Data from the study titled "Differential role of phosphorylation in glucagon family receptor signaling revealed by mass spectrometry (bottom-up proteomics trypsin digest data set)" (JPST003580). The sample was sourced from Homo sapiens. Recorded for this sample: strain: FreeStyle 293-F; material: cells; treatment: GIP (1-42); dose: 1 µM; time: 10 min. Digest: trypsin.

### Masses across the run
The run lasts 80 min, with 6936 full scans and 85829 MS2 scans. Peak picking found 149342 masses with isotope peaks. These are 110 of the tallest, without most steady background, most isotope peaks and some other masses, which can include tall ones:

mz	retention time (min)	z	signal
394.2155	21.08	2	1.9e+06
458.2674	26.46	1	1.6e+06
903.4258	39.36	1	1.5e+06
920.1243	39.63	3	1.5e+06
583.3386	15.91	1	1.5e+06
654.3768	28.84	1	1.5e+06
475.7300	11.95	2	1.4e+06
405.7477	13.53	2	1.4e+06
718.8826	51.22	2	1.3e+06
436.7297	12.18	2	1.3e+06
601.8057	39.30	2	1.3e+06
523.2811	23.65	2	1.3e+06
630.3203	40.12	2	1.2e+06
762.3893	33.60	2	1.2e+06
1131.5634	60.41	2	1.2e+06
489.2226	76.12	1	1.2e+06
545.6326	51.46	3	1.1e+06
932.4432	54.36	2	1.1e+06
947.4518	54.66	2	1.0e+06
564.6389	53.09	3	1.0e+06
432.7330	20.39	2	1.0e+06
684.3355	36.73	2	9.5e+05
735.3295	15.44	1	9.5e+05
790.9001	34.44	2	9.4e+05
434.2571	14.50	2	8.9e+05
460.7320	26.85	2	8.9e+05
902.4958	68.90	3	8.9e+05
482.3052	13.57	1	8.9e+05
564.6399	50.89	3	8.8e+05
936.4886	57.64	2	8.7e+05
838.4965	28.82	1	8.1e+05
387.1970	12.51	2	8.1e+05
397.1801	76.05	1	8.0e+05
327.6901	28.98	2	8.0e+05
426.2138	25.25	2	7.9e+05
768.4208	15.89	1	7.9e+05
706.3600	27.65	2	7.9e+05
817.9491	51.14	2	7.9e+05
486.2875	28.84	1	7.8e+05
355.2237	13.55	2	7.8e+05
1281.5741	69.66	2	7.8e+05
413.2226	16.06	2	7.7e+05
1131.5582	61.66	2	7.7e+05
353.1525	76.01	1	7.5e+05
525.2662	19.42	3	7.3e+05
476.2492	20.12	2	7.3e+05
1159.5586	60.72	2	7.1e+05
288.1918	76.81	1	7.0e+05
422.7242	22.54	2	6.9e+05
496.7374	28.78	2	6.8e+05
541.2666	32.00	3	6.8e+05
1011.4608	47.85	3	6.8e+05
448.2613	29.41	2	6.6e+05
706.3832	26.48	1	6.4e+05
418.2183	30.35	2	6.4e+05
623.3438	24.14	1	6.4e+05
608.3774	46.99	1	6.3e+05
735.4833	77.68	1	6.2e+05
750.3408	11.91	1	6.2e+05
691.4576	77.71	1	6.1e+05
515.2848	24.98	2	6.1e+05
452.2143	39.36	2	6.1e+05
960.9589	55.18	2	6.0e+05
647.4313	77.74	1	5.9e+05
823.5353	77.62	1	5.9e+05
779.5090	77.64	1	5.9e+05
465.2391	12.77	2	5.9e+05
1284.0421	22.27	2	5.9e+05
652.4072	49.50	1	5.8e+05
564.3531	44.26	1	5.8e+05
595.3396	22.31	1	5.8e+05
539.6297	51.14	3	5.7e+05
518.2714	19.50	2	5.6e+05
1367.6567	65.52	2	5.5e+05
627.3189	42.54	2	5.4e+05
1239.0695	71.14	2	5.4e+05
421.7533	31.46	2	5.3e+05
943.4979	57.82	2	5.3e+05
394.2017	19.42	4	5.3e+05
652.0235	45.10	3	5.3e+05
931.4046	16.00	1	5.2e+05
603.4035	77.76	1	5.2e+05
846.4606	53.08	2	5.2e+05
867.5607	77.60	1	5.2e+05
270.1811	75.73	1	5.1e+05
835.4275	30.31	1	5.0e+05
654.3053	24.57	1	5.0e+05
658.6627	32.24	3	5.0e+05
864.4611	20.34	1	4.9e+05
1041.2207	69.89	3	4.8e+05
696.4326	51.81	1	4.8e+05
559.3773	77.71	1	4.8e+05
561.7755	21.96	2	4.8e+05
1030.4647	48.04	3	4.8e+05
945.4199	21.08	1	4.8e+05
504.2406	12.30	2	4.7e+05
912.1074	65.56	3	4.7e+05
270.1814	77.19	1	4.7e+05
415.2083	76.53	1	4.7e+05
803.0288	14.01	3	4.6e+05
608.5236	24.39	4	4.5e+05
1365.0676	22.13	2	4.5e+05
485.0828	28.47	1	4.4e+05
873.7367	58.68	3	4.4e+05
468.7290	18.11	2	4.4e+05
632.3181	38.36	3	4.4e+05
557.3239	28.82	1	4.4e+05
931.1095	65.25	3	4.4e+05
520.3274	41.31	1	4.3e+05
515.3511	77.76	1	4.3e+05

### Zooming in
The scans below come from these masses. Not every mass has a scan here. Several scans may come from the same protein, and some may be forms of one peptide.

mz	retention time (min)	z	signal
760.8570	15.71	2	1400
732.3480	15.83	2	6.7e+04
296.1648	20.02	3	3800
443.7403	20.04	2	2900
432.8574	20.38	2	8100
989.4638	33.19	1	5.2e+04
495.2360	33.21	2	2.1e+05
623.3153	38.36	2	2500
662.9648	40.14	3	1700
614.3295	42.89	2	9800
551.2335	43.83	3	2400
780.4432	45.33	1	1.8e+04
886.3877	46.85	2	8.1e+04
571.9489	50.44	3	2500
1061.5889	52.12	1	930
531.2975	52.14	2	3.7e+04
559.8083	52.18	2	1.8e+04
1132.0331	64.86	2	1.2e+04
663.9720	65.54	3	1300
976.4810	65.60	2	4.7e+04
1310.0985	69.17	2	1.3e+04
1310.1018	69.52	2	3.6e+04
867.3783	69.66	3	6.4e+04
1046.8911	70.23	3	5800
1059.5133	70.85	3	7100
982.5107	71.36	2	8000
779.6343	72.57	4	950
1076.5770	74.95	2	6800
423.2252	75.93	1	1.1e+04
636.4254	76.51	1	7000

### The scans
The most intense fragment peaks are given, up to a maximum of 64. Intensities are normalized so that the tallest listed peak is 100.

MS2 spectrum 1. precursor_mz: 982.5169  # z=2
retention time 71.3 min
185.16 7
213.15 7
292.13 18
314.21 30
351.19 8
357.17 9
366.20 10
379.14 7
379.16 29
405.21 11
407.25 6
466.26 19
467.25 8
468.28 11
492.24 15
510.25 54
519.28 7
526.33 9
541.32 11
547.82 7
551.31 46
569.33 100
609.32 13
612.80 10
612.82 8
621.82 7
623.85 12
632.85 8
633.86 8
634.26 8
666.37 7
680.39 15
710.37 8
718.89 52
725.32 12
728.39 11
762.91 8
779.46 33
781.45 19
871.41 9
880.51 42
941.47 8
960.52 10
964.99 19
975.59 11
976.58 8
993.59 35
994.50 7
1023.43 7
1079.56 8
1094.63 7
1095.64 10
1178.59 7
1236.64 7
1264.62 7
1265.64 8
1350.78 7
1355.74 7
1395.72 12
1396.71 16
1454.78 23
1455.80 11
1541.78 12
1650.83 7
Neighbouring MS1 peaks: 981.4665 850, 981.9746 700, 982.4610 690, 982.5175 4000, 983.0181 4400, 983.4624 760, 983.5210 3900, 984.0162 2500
Suggested sequence: LVTPTPGLTLTC[Carbamidomethyl]TVSGFSL
Confidence: fairly high, 90%
Also possible: LVTPTGPLTLTC[Carbamidomethyl]TVSGFSL [very low, 10%]
Two adjacent residues could be the other way round.
Annotation, assuming the first: a2 = 185.16, b2 = 213.15, int(SGF) = 292.13, b3 = 314.21, y3 = 366.20, int(SGFS) = 379.16, y4-H2O = 405.21, int(PTPGL) = 466.26, y5-H2O = 492.24, y5 = 510.25, y6 = 609.32, b7 = 666.37, y7 = 710.37, b8 = 779.46, b9 = 880.51, b10-H2O = 975.59, b10 = 993.59, b11 = 1094.63, b12-H2O = 1236.64, b14 = 1454.78, y16 = 1650.83

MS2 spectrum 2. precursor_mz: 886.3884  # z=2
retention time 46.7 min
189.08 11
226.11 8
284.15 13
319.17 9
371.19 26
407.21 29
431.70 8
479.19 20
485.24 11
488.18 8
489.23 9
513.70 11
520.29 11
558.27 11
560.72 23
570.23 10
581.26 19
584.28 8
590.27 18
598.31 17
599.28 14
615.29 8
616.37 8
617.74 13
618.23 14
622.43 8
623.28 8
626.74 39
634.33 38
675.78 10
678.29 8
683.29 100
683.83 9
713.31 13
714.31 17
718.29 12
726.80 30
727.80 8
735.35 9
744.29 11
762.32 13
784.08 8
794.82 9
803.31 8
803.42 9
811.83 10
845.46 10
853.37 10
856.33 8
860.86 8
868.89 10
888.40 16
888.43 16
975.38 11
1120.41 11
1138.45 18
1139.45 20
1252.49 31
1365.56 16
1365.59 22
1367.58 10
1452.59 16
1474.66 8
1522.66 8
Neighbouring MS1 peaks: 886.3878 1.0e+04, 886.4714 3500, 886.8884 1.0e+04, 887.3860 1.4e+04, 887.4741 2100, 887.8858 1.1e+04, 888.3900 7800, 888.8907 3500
Suggested sequence: TPQNSADC[Carbamidomethyl]TYNLSSTL
Confidence: fairly high, 90%
Also possible: none in contention
Annotation: y5 = 520.29, b6-H2O = 581.26, b6 = 599.28, y6 = 634.33, b7 = 714.31, b8-H2O = 856.33, b9 = 975.38, b10 = 1138.45, b10 13C = 1139.45, b11 = 1252.49, b12 = 1365.56, b13 = 1452.59

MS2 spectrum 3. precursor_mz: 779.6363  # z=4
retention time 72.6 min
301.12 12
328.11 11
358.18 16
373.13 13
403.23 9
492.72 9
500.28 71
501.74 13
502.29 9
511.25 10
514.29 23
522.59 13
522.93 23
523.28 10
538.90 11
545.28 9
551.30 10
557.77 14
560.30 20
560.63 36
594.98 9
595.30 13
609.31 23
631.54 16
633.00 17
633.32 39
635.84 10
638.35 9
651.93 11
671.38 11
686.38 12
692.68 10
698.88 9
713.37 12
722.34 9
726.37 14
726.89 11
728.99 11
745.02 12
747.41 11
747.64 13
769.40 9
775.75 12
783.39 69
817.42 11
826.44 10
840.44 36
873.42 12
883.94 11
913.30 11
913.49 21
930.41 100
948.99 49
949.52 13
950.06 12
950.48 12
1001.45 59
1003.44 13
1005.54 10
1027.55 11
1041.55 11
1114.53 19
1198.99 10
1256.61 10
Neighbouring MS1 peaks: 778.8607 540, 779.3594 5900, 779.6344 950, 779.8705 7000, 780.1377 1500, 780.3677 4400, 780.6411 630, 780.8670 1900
Suggested sequence: [Carbamidomethyl]-TQALMLHIDSFIENLFALAGDEEPEVR
Confidence: very low, 35%
Also possible: none in contention
Protein: Transportin-1 (TNPO1, Q92973), if the peptide is right
Annotation: b3 = 358.18, y3 = 403.23, y9-NH3++ = 492.72, y4 = 500.28, y10++ = 557.77, b15-NH3++ = 883.94, y8 = 930.41, y9 = 1001.45, y10 = 1114.53

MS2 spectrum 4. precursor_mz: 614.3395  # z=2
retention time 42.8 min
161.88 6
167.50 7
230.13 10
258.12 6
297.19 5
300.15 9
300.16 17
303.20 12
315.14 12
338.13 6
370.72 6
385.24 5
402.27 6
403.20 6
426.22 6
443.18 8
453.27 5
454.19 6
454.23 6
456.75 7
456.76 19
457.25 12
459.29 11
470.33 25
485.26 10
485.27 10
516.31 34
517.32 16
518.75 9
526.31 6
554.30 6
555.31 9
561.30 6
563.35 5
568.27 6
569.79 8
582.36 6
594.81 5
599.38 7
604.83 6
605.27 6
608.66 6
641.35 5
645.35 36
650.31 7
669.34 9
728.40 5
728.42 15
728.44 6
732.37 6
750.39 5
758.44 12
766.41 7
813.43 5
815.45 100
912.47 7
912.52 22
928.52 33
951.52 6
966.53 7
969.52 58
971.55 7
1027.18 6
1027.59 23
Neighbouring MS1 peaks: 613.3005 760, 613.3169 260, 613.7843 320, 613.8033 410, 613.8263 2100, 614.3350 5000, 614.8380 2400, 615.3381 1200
Suggested sequence: AEVLSEEPILK
Confidence: high, 99%
Also possible: none in contention
Protein: eIF5-mimic protein 2 (BZW1, Q7L1Q6)
Annotation: b3 = 300.16, int(EPIL) = 453.27, y4 = 470.33, y5 = 599.38, y6 = 728.42, y7 = 815.45, y8 = 928.52, y9 = 1027.59
Looks chimeric with: AWGPGLEGGVVGK, 2+, precursor 613.82. Ions: b2 = 258.12, y4 = 402.27, y5 = 459.29, y7 = 645.35, y8 = 758.44, y10 = 912.52

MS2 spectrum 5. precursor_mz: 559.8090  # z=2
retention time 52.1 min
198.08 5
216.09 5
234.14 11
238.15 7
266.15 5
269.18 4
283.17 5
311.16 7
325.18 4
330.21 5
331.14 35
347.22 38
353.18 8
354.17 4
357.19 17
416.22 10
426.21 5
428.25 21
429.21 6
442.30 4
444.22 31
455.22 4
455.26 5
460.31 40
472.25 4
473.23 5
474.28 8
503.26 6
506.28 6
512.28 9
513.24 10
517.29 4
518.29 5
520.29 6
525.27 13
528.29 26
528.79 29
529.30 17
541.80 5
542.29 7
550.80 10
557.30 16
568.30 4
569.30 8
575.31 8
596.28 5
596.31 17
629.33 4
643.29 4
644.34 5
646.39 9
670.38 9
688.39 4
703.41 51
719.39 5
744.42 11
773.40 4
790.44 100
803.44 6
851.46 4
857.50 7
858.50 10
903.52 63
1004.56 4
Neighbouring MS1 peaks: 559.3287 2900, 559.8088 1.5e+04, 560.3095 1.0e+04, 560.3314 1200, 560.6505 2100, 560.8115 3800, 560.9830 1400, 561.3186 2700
Suggested sequence: [Carbamidomethyl]-GTLSGWILSK
Confidence: fairly high, 85%
Also possible: none in contention
Protein: Calnexin (CANX, P27824)
Annotation: b2-H2O = 198.08, b2 = 216.09, y2 = 234.14, b3-H2O = 311.16, int(SGW) = 331.14, y3 = 347.22, b4 = 416.22, y4-H2O = 442.30, int(LSGW) = 444.22, b5-H2O = 455.22, y4 = 460.31, b5 = 473.23, precursor-H2O++ = 550.80, y5 = 646.39, y6 = 703.41, y7-NH3 = 773.40, y7 = 790.44, y8 = 903.52, y9 = 1004.56

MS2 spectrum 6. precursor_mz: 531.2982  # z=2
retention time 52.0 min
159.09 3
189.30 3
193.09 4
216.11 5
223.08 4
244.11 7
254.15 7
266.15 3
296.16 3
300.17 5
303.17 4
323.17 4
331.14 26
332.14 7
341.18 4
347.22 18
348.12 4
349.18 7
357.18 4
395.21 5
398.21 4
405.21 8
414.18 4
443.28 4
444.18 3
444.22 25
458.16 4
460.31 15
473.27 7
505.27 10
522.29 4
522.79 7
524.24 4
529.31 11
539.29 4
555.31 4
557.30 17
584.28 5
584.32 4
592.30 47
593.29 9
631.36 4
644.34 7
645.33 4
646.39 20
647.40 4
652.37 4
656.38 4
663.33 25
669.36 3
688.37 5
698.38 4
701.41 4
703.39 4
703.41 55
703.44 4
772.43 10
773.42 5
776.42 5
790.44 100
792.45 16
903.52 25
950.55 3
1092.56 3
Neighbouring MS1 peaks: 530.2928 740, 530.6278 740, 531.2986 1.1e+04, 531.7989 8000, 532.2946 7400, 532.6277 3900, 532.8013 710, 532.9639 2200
Against scan 5, the neutral mass is about 57.02 Da lighter. Shared peaks include that scan's y3, y4, y5, y6, y7 and y8.
Suggested sequence: GTLSGWILSK
Confidence: high, 99%
Also possible: none in contention
Protein: Calnexin (CANX, P27824)
Annotation: W immonium = 159.09, int(GW) = 244.11, b3-H2O = 254.15, int(WI) = 300.17, int(SGW) = 331.14, b4-H2O = 341.18, y3 = 347.22, b5-H2O = 398.21, y4-NH3 = 443.28, int(LSGW) = 444.22, y4 = 460.31, precursor-H2O++ = 522.29, b6-H2O = 584.28, y5 = 646.39, y6 = 703.41, y7-H2O = 772.43, y7-NH3 = 773.42, y7 = 790.44, y8 = 903.52

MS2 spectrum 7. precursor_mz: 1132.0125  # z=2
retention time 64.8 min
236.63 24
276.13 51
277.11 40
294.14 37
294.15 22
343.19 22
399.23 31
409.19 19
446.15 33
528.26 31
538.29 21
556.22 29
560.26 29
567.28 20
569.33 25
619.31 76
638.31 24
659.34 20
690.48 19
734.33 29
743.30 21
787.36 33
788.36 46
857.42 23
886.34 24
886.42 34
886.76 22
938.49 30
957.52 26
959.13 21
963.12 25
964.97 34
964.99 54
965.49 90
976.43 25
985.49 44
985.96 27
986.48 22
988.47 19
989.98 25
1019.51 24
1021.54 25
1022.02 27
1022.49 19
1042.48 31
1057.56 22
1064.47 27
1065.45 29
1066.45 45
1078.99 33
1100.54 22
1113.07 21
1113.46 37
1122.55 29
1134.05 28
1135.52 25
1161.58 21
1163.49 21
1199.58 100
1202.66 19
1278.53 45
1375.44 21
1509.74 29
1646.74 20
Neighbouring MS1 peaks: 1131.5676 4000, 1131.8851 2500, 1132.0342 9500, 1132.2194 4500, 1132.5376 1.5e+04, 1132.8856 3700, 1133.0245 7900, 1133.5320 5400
Suggested sequence: TPEVTC[Carbamidomethyl]VVVDVSQDDPEVQF
Confidence: fairly high, 90%
Also possible: none in contention
Annotation: y2-H2O = 276.13, y2-NH3 = 277.11, y2 = 294.15, int(SQDD) = 446.15, b5 = 528.26, y5 = 619.31, y6 = 734.33, b7 = 787.36, b8 = 886.42, b9 = 985.49, b10 = 1100.54, b11 = 1199.58, y11 = 1278.53

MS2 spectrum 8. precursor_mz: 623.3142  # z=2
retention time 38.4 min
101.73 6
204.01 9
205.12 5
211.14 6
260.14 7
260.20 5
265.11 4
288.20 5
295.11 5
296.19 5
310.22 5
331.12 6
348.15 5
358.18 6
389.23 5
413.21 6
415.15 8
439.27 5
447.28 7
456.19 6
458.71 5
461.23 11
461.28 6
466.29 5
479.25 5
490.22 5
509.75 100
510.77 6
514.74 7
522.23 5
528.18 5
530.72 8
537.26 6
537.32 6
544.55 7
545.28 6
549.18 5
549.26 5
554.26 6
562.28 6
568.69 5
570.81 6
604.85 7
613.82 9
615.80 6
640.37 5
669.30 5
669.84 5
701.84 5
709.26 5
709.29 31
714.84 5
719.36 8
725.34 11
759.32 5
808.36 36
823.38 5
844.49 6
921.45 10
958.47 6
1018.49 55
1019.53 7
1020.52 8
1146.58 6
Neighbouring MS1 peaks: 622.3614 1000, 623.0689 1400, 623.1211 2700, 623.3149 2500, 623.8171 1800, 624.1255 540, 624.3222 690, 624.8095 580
Suggested sequence: VGAPLVC[Carbamidomethyl]C[Carbamidomethyl]EIK
Confidence: high, 99%
Also possible: none in contention
Protein: Fatty acid CoA ligase Acsl3 (ACSL3, O95573)
Annotation: y2 = 260.20, y3 = 389.23, y7++ = 461.23, y8++ = 509.75, y9++ = 545.28, int(VC[Carbamidomethyl]C[Carbamidomethyl]E) = 549.18, y4 = 549.26, y5 = 709.29, y6 = 808.36, y7 = 921.45, y8 = 1018.49, y10 = 1146.58

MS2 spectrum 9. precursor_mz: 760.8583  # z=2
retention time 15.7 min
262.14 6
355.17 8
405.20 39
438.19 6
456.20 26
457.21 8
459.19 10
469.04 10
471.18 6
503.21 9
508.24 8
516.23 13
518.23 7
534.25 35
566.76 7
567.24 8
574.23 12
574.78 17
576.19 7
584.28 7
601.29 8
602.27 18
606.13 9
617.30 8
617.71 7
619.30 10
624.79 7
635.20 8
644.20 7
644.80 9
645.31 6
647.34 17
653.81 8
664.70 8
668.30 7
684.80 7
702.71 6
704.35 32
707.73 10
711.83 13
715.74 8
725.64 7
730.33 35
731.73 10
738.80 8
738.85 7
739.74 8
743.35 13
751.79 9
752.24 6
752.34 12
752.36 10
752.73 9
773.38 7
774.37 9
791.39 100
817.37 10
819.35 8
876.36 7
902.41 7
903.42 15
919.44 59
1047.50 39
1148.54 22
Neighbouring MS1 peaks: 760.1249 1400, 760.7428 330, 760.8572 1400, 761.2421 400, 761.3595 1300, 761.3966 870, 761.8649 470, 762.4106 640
Suggested sequence: VDGTTQQSGIE[Carbamidomethyl]NSK
Confidence: low, 50%
Also possible: VDGTTQQSGIENSK[Carbamidomethyl] [very low, 15%]
The site of the modification is ambiguous.
Annotation, assuming the first: b5-H2O = 456.20, y4-H2O = 516.23, y4 = 534.25, y10++ = 574.78, b6 = 602.27, y12-H2O++ = 644.80, y5 = 647.34, y12++ = 653.81, y6 = 704.35, b7 = 730.33, precursor-NH3++ = 752.34, y7-H2O = 773.38, y7 = 791.39, b8 = 817.37, y8-NH3 = 902.41, y8 = 919.44, y9 = 1047.50, y10 = 1148.54

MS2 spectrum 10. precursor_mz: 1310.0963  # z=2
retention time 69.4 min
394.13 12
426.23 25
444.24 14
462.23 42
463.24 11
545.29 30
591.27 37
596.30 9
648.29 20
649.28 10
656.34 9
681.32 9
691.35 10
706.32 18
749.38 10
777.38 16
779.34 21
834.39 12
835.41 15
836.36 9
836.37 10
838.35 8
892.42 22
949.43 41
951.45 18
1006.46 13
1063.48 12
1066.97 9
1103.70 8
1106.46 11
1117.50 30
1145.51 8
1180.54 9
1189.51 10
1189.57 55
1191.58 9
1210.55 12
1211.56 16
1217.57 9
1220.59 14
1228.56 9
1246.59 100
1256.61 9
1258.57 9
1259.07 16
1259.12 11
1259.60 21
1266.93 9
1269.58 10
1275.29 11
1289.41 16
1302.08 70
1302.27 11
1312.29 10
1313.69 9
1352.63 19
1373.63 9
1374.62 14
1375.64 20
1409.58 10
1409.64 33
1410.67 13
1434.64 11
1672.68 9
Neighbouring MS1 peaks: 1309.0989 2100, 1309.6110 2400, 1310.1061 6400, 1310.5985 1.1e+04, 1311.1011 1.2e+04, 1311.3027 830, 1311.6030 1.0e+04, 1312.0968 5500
Suggested sequence: [Carbamidomethyl]-SVSLTC[Carbamidomethyl]MINGFYPSDISVEWEK
Confidence: very low, 15%
Also possible: SVSLTC[Carbamidomethyl]MINGFYPSD[Carbamidomethyl]ISVEWEK [very low, 10%]; SVSLTC[Carbamidomethyl]MINGFYPSDISVE[Carbamidomethyl]WEK [very low, 5%]
The site of the modification is ambiguous.
Annotation, assuming the first: b4-H2O = 426.23, b4 = 444.24, y3 = 462.23, b5 = 545.29, y4 = 591.27, y6 = 777.38, b7 = 836.37, y15++ = 892.42, b8 = 949.43, b9 = 1063.48, y10 = 1189.57, y11 = 1352.63

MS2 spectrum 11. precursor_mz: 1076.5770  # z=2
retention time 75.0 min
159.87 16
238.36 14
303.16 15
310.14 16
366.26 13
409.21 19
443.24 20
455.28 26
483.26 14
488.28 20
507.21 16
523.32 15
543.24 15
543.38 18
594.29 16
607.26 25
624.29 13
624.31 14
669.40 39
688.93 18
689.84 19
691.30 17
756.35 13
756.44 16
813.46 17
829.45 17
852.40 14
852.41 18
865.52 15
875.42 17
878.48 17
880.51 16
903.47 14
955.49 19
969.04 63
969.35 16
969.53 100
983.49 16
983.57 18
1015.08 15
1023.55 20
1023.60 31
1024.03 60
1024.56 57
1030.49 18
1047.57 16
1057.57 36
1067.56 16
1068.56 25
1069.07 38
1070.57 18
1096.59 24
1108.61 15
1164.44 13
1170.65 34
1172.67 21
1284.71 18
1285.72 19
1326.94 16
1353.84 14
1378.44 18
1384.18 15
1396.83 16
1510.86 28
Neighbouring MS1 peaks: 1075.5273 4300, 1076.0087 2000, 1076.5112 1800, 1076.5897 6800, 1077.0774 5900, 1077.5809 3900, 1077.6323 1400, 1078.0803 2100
Suggested sequence: NTPETVNLIIEVFVEVAHK
Confidence: fairly high, 90%
Also possible: none in contention
Protein: Exportin-4 (XPO4, Q9C0E2)
Annotation: b5 = 543.24, b6-H2O = 624.29, b7 = 756.35, y7 = 829.45, b8-NH3 = 852.41, y17++ = 969.04, y9 = 1057.57, y10 = 1170.65, y12 = 1396.83, y13 = 1510.86

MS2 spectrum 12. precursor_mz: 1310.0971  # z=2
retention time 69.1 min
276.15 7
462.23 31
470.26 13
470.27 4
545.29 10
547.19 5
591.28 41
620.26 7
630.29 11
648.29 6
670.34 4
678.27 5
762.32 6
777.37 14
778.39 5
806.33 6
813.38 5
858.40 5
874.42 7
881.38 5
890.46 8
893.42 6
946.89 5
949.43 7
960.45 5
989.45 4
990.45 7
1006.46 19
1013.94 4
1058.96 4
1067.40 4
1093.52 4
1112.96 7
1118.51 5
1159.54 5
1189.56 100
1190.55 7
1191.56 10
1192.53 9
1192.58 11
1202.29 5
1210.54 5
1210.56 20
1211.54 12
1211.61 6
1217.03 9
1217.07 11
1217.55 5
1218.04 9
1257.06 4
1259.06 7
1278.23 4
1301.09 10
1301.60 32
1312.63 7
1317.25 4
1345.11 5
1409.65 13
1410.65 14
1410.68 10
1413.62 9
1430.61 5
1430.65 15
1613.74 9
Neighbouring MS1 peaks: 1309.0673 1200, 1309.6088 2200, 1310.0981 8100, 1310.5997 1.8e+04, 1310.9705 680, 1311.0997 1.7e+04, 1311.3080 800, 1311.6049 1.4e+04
Suggested sequence: unknown

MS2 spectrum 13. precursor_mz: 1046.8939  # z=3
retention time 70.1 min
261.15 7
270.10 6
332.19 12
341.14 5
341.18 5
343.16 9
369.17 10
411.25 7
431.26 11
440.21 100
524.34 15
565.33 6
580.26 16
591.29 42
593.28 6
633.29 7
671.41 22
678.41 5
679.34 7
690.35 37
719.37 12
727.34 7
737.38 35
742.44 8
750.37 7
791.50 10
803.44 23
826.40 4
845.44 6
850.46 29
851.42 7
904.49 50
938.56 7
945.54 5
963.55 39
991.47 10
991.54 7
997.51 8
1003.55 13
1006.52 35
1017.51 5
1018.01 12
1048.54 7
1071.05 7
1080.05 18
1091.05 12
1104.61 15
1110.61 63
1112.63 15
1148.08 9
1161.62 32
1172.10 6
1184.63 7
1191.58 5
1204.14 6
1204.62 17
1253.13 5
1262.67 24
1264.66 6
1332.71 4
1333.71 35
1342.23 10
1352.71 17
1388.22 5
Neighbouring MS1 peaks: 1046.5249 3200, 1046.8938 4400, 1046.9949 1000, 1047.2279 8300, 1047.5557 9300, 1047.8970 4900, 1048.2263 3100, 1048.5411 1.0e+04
Suggested sequence: no confident match

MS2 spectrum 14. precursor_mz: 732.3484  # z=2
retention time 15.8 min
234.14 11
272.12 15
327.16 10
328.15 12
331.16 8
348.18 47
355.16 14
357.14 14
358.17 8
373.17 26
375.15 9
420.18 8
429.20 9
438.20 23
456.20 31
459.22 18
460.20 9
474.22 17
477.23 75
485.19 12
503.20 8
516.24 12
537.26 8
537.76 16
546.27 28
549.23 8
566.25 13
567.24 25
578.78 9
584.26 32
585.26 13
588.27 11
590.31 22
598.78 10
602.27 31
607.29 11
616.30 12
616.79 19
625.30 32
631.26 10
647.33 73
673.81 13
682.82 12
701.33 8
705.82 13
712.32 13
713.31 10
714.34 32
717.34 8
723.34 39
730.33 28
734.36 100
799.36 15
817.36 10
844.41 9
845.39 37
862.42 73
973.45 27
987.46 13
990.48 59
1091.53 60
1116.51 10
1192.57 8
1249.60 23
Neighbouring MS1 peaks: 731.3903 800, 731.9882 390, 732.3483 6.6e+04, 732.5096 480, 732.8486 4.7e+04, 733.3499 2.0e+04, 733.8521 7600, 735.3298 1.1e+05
Suggested sequence: VDGTTQQSGIENSK
Confidence: high, 99%
Also possible: none in contention
Annotation: y2 = 234.14, b3 = 272.12, y3-NH3 = 331.16, y3 = 348.18, b4-H2O = 355.16, int(TQQ) = 358.17, b4 = 373.17, int(DGTT) = 375.15, b5-H2O = 456.20, y4-H2O = 459.22, y4-NH3 = 460.20, b5 = 474.22, y4 = 477.23, y10-H2O++ = 537.26, y10-NH3++ = 537.76, y10++ = 546.27, b6-H2O = 584.26, y11-NH3++ = 588.27, y5 = 590.31, b6 = 602.27, y12-H2O++ = 616.30, y12-NH3++ = 616.79, y12++ = 625.30, y6 = 647.33, y13-H2O++ = 673.81, y13++ = 682.82, b7-H2O = 712.32, b7-NH3 = 713.31, y7-NH3 = 717.34, precursor-H2O++ = 723.34, b7 = 730.33, y7 = 734.36, b8-H2O = 799.36, b8 = 817.36, y8-H2O = 844.41, y8-NH3 = 845.39, y8 = 862.42, y9-NH3 = 973.45, b10 = 987.46, y9 = 990.48, y10 = 1091.53, b11 = 1116.51, y11 = 1192.57, y12 = 1249.60

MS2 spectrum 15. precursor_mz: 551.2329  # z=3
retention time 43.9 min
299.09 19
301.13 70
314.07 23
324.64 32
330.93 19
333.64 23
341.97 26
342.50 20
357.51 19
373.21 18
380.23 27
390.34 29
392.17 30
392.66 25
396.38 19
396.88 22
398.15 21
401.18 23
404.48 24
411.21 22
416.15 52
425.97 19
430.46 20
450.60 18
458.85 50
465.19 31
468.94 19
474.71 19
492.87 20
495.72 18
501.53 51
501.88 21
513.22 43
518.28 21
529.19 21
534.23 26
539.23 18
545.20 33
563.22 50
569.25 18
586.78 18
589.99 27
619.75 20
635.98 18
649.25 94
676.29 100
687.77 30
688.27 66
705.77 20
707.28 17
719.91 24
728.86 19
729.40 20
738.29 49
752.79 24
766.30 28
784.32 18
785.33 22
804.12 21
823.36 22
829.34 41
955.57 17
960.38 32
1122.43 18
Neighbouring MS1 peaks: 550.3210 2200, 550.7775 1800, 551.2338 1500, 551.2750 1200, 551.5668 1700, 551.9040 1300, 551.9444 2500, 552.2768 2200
Suggested sequence: QLH[Carbamidomethyl]DDYFYHDEL
Confidence: very low, 30%
Also possible: QLHD[Carbamidomethyl]DYFYHDEL [very low, 5%]
The site of the modification is ambiguous.
Protein: Reticulocalbin-2 (RCN2, Q14257), if the peptide is right
Annotation, assuming the first: b5-H2O++ = 324.64, b5++ = 333.64, int(YHD) = 416.15, y4 = 513.22, b4-NH3 = 534.23, int(FYHD) = 563.22, b5-NH3 = 649.25, y5 = 676.29, b10-NH3++ = 687.77, y10++ = 705.77, y6 = 823.36, b6 = 829.34, b8-NH3 = 1122.43

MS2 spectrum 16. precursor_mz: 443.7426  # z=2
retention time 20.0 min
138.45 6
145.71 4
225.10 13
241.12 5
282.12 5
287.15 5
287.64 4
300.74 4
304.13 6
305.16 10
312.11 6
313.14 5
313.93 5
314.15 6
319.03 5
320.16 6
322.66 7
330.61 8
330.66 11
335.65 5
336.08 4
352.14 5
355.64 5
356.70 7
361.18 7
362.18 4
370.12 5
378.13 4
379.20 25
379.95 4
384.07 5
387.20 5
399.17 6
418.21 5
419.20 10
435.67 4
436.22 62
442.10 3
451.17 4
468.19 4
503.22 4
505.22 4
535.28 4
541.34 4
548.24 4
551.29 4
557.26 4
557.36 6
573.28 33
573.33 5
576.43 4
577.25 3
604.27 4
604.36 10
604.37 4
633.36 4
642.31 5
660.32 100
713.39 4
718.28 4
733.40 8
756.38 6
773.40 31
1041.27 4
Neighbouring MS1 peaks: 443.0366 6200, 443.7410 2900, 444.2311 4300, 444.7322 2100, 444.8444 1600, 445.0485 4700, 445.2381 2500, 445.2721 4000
Suggested sequence: ILSHGGFR
Confidence: high, 99%
Also possible: none in contention
Protein: Interleukin enhancer-binding factor 2 (ILF2, Q12905)
Annotation: int(SH) = 225.10, y5++ = 287.15, y2-NH3 = 305.16, y6++ = 330.66, y3-NH3 = 362.18, y3 = 379.20, y7++ = 387.20, y4-H2O = 418.21, y4-NH3 = 419.20, y4 = 436.22, y5 = 573.28, y6-H2O = 642.31, y6 = 660.32, y7-NH3 = 756.38, y7 = 773.40

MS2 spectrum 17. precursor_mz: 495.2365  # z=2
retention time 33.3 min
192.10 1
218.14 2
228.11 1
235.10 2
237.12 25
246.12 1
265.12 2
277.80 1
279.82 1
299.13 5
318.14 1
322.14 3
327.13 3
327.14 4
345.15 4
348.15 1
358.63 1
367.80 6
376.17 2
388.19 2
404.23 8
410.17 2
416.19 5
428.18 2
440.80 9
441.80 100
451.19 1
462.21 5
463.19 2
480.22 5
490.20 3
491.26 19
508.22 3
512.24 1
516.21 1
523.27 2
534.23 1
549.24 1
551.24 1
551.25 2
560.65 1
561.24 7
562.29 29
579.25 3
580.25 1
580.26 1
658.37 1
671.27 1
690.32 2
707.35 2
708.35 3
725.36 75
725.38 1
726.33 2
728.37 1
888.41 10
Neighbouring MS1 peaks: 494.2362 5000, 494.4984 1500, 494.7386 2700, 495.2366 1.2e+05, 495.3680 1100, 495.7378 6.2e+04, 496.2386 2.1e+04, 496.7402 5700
Suggested sequence: TYYASWAK
Confidence: high, 99%
Also possible: none in contention
Annotation: int(YA) = 235.10, a2 = 237.12, b2 = 265.12, int(YAS) = 322.14, int(ASW-H2O) = 327.14, int(ASW) = 345.15, y3 = 404.23, b3-H2O = 410.17, b3 = 428.18, y4 = 491.26, int(YASW) = 508.22, y5 = 562.29, y6-H2O = 707.35, y6 = 725.36, y7 = 888.41

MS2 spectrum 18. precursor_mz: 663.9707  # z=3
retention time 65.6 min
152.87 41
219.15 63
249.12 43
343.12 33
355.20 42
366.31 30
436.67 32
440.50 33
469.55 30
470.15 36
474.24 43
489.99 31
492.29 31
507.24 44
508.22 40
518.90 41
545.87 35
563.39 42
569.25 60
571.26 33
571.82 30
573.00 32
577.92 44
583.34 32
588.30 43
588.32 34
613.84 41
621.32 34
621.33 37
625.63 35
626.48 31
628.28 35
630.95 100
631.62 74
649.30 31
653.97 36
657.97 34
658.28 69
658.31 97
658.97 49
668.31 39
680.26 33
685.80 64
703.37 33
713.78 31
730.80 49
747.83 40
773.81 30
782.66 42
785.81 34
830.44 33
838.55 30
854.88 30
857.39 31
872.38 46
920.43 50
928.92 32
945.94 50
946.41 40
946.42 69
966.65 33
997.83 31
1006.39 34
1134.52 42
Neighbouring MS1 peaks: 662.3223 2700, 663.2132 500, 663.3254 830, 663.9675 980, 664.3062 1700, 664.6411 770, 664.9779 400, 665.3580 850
Suggested sequence: VFEVSLADLQNDEVAFR and a calcium ion in place of two protons (+37.947 Da), position not fixed by the fragments
Confidence: very low, 30%
Also possible: AEETGGGKEKGSGGSGGGSQPR [very low, 15%]
The evidence is split between these peptides.
Protein: Small ribosomal subunit protein eS1 (RPS3A, P61247), if the peptide is right
Annotation, assuming the first: a2 = 219.15, y4 = 492.29, y5 = 621.33, y16+++ = 630.95, precursor-H2O+++ = 657.97, y11++ = 658.28, precursor-NH3+++ = 658.31, y15++ = 872.38, y16++ = 945.94

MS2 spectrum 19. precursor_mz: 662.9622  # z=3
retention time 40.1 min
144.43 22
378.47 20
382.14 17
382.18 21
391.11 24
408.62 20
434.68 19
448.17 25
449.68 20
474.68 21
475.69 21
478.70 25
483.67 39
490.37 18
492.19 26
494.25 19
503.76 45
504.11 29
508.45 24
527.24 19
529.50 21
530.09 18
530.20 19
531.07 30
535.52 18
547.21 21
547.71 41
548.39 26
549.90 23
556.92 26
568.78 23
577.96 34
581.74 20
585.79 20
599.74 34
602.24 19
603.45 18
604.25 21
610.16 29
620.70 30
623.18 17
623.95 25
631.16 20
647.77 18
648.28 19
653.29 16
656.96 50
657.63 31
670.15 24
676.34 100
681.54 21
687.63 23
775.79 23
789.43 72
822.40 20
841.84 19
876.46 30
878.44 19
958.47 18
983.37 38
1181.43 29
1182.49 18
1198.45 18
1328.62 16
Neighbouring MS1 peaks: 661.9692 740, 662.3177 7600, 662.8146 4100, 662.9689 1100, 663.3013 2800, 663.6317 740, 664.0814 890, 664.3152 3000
Suggested sequence: DENQHSNASQSLC[Carbamidomethyl]DIIR
Confidence: fairly high, 90%
Also possible: none in contention
Protein: Serine/threonine-protein phosphatase 6 regulatory subunit 1 (PPP6R1, Q9UPN7)
Annotation: b9-NH3++ = 483.67, b9++ = 492.19, y8-NH3++ = 494.25, b10-H2O++ = 547.21, b10-NH3++ = 547.71, b11++ = 599.74, b12-NH3++ = 647.77, precursor-H2O+++ = 656.96, y5 = 676.34, y6 = 789.43, b15-NH3++ = 841.84, y7 = 876.46, b9 = 983.37, b11-NH3 = 1181.43, b11 = 1198.45

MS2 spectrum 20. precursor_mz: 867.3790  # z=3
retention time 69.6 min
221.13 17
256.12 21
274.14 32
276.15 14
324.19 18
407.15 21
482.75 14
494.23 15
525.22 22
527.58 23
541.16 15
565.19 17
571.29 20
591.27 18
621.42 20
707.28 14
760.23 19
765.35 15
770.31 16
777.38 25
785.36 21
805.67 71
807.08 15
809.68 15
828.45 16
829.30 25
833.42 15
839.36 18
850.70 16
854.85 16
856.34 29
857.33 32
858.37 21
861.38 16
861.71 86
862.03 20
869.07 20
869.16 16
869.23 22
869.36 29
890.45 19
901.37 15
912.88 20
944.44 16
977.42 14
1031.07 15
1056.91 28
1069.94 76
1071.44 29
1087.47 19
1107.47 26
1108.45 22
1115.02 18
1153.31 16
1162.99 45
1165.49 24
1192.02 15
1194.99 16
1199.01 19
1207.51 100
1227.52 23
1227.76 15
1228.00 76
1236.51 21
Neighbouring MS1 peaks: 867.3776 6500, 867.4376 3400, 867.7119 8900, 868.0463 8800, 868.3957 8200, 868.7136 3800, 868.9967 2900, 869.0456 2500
Suggested sequence: SVSLTC[Carbamidomethyl]MINGFYPSDISVEWEK, carrying a potassium ion in place of a proton (+37.956 Da) at an undetermined site
Confidence: low, 40%
Also possible: none in contention
Annotation: b3-H2O = 256.12, b3 = 274.14, y2 = 276.15, y4 = 591.27, y6 = 777.38, y14++ = 854.85, precursor-H2O+++ = 861.38, precursor-NH3+++ = 861.71, y7 = 890.45, y17++ = 1056.91, y18++ = 1107.47, y20-NH3++ = 1199.01, y20++ = 1207.51, y10 = 1227.52

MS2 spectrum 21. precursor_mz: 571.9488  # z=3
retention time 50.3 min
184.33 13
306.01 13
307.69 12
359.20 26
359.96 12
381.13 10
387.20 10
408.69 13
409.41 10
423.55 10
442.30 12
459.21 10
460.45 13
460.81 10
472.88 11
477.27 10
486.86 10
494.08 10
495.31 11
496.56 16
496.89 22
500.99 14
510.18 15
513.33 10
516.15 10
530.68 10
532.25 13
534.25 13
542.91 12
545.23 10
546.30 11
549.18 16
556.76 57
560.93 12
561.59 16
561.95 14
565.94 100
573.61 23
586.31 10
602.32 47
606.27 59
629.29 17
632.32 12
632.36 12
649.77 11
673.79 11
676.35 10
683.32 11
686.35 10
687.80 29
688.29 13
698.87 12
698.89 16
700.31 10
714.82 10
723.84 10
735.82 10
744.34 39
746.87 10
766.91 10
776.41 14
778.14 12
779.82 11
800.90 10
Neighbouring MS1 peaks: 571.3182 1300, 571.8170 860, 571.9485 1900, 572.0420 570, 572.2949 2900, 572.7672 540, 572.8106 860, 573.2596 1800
Suggested sequence: LLENMPMPWE[Carbamidomethyl]QIR
Confidence: very low, 20%
Also possible: [Carbamidomethyl]-LLENMPMPWEQIR [very low, 10%]
The site of the modification is ambiguous.
Protein: Pre-mRNA-processing-splicing factor 8 (PRPF8, Q6P2Q9), if the peptide is right
Annotation, assuming the first: precursor-H2O+++ = 565.94, y4 = 602.32, y11-NH3++ = 735.82, y11++ = 744.34, y12++ = 800.90

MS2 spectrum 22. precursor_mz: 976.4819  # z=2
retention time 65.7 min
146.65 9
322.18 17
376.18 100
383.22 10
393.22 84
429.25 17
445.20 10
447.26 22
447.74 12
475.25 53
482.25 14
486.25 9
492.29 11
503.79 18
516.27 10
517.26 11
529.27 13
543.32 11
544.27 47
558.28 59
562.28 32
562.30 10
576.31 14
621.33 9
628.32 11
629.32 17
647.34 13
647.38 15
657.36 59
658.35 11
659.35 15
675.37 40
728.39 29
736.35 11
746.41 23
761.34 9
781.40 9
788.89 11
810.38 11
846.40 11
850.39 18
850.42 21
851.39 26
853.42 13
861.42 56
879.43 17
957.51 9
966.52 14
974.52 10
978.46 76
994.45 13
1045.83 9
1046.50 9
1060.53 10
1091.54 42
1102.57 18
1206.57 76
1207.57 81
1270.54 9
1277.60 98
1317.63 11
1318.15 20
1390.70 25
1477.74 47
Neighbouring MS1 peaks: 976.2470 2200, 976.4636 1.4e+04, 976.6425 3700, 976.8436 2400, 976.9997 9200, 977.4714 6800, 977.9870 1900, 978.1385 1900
Suggested sequence: VFEVSLADLQNDEVAFR
Confidence: high, 99%
Also possible: none in contention
Protein: Small ribosomal subunit protein eS1 (RPS3A, P61247)
Annotation: y2 = 322.18, b3 = 376.18, y3 = 393.22, a4 = 447.26, b4 = 475.25, y4 = 492.29, b5-H2O = 544.27, b5 = 562.28, y5 = 621.33, a6 = 647.38, b6-H2O = 657.36, b6 = 675.37, b7-H2O = 728.39, y6 = 736.35, b7 = 746.41, y14++ = 788.89, y7 = 850.39, y15++ = 853.42, b8 = 861.42, b9 = 974.52, y8 = 978.46, y9 = 1091.54, b10 = 1102.57, y10 = 1206.57, y10 13C = 1207.57, y11 = 1277.60, y12 = 1390.70, y13 = 1477.74

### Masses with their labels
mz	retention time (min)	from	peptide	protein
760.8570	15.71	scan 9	VDGTTQQSGIE[Carbamidomethyl]NSK (uncertain)	-
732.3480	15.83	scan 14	VDGTTQQSGIENSK	-
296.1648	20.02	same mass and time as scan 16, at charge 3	ILSHGGFR	ILF2
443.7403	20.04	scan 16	ILSHGGFR	ILF2
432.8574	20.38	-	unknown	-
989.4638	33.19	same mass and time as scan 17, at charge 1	TYYASWAK	-
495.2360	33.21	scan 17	TYYASWAK	-
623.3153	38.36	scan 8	VGAPLVC[Carbamidomethyl]C[Carbamidomethyl]EIK	ACSL3
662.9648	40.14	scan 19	DENQHSNASQSLC[Carbamidomethyl]DIIR	PPP6R1
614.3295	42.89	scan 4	AEVLSEEPILK	BZW1
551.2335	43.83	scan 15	QLH[Carbamidomethyl]DDYFYHDEL (only a guess)	RCN2, if the peptide is right
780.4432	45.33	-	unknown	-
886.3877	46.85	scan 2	TPQNSADC[Carbamidomethyl]TYNLSSTL	-
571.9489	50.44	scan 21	LLENMPMPWE[Carbamidomethyl]QIR (only a guess)	PRPF8, if the peptide is right
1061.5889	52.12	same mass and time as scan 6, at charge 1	GTLSGWILSK	CANX
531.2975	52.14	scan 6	GTLSGWILSK	CANX
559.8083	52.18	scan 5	[Carbamidomethyl]-GTLSGWILSK	CANX
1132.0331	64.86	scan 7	TPEVTC[Carbamidomethyl]VVVDVSQDDPEVQF	-
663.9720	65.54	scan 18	VFEVSLADLQNDEVAFR plus a calcium ion in place of two protons (+37.947 Da), site not determined (only a guess)	RPS3A, if the peptide is right
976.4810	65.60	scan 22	VFEVSLADLQNDEVAFR	RPS3A
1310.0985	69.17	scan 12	unknown	-
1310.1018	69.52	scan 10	[Carbamidomethyl]-SVSLTC[Carbamidomethyl]MINGFYPSDISVEWEK (only a guess)	-
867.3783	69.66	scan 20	SVSLTC[Carbamidomethyl]MINGFYPSDISVEWEK with a potassium ion in place of a proton (+37.956 Da) (unlocalised) (only a guess)	-
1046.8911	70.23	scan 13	unknown	-
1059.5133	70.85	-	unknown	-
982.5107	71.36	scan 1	LVTPTPGLTLTC[Carbamidomethyl]TVSGFSL	-
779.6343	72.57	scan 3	[Carbamidomethyl]-TQALMLHIDSFIENLFALAGDEEPEVR (only a guess)	TNPO1, if the peptide is right
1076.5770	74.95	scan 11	NTPETVNLIIEVFVEVAHK	XPO4
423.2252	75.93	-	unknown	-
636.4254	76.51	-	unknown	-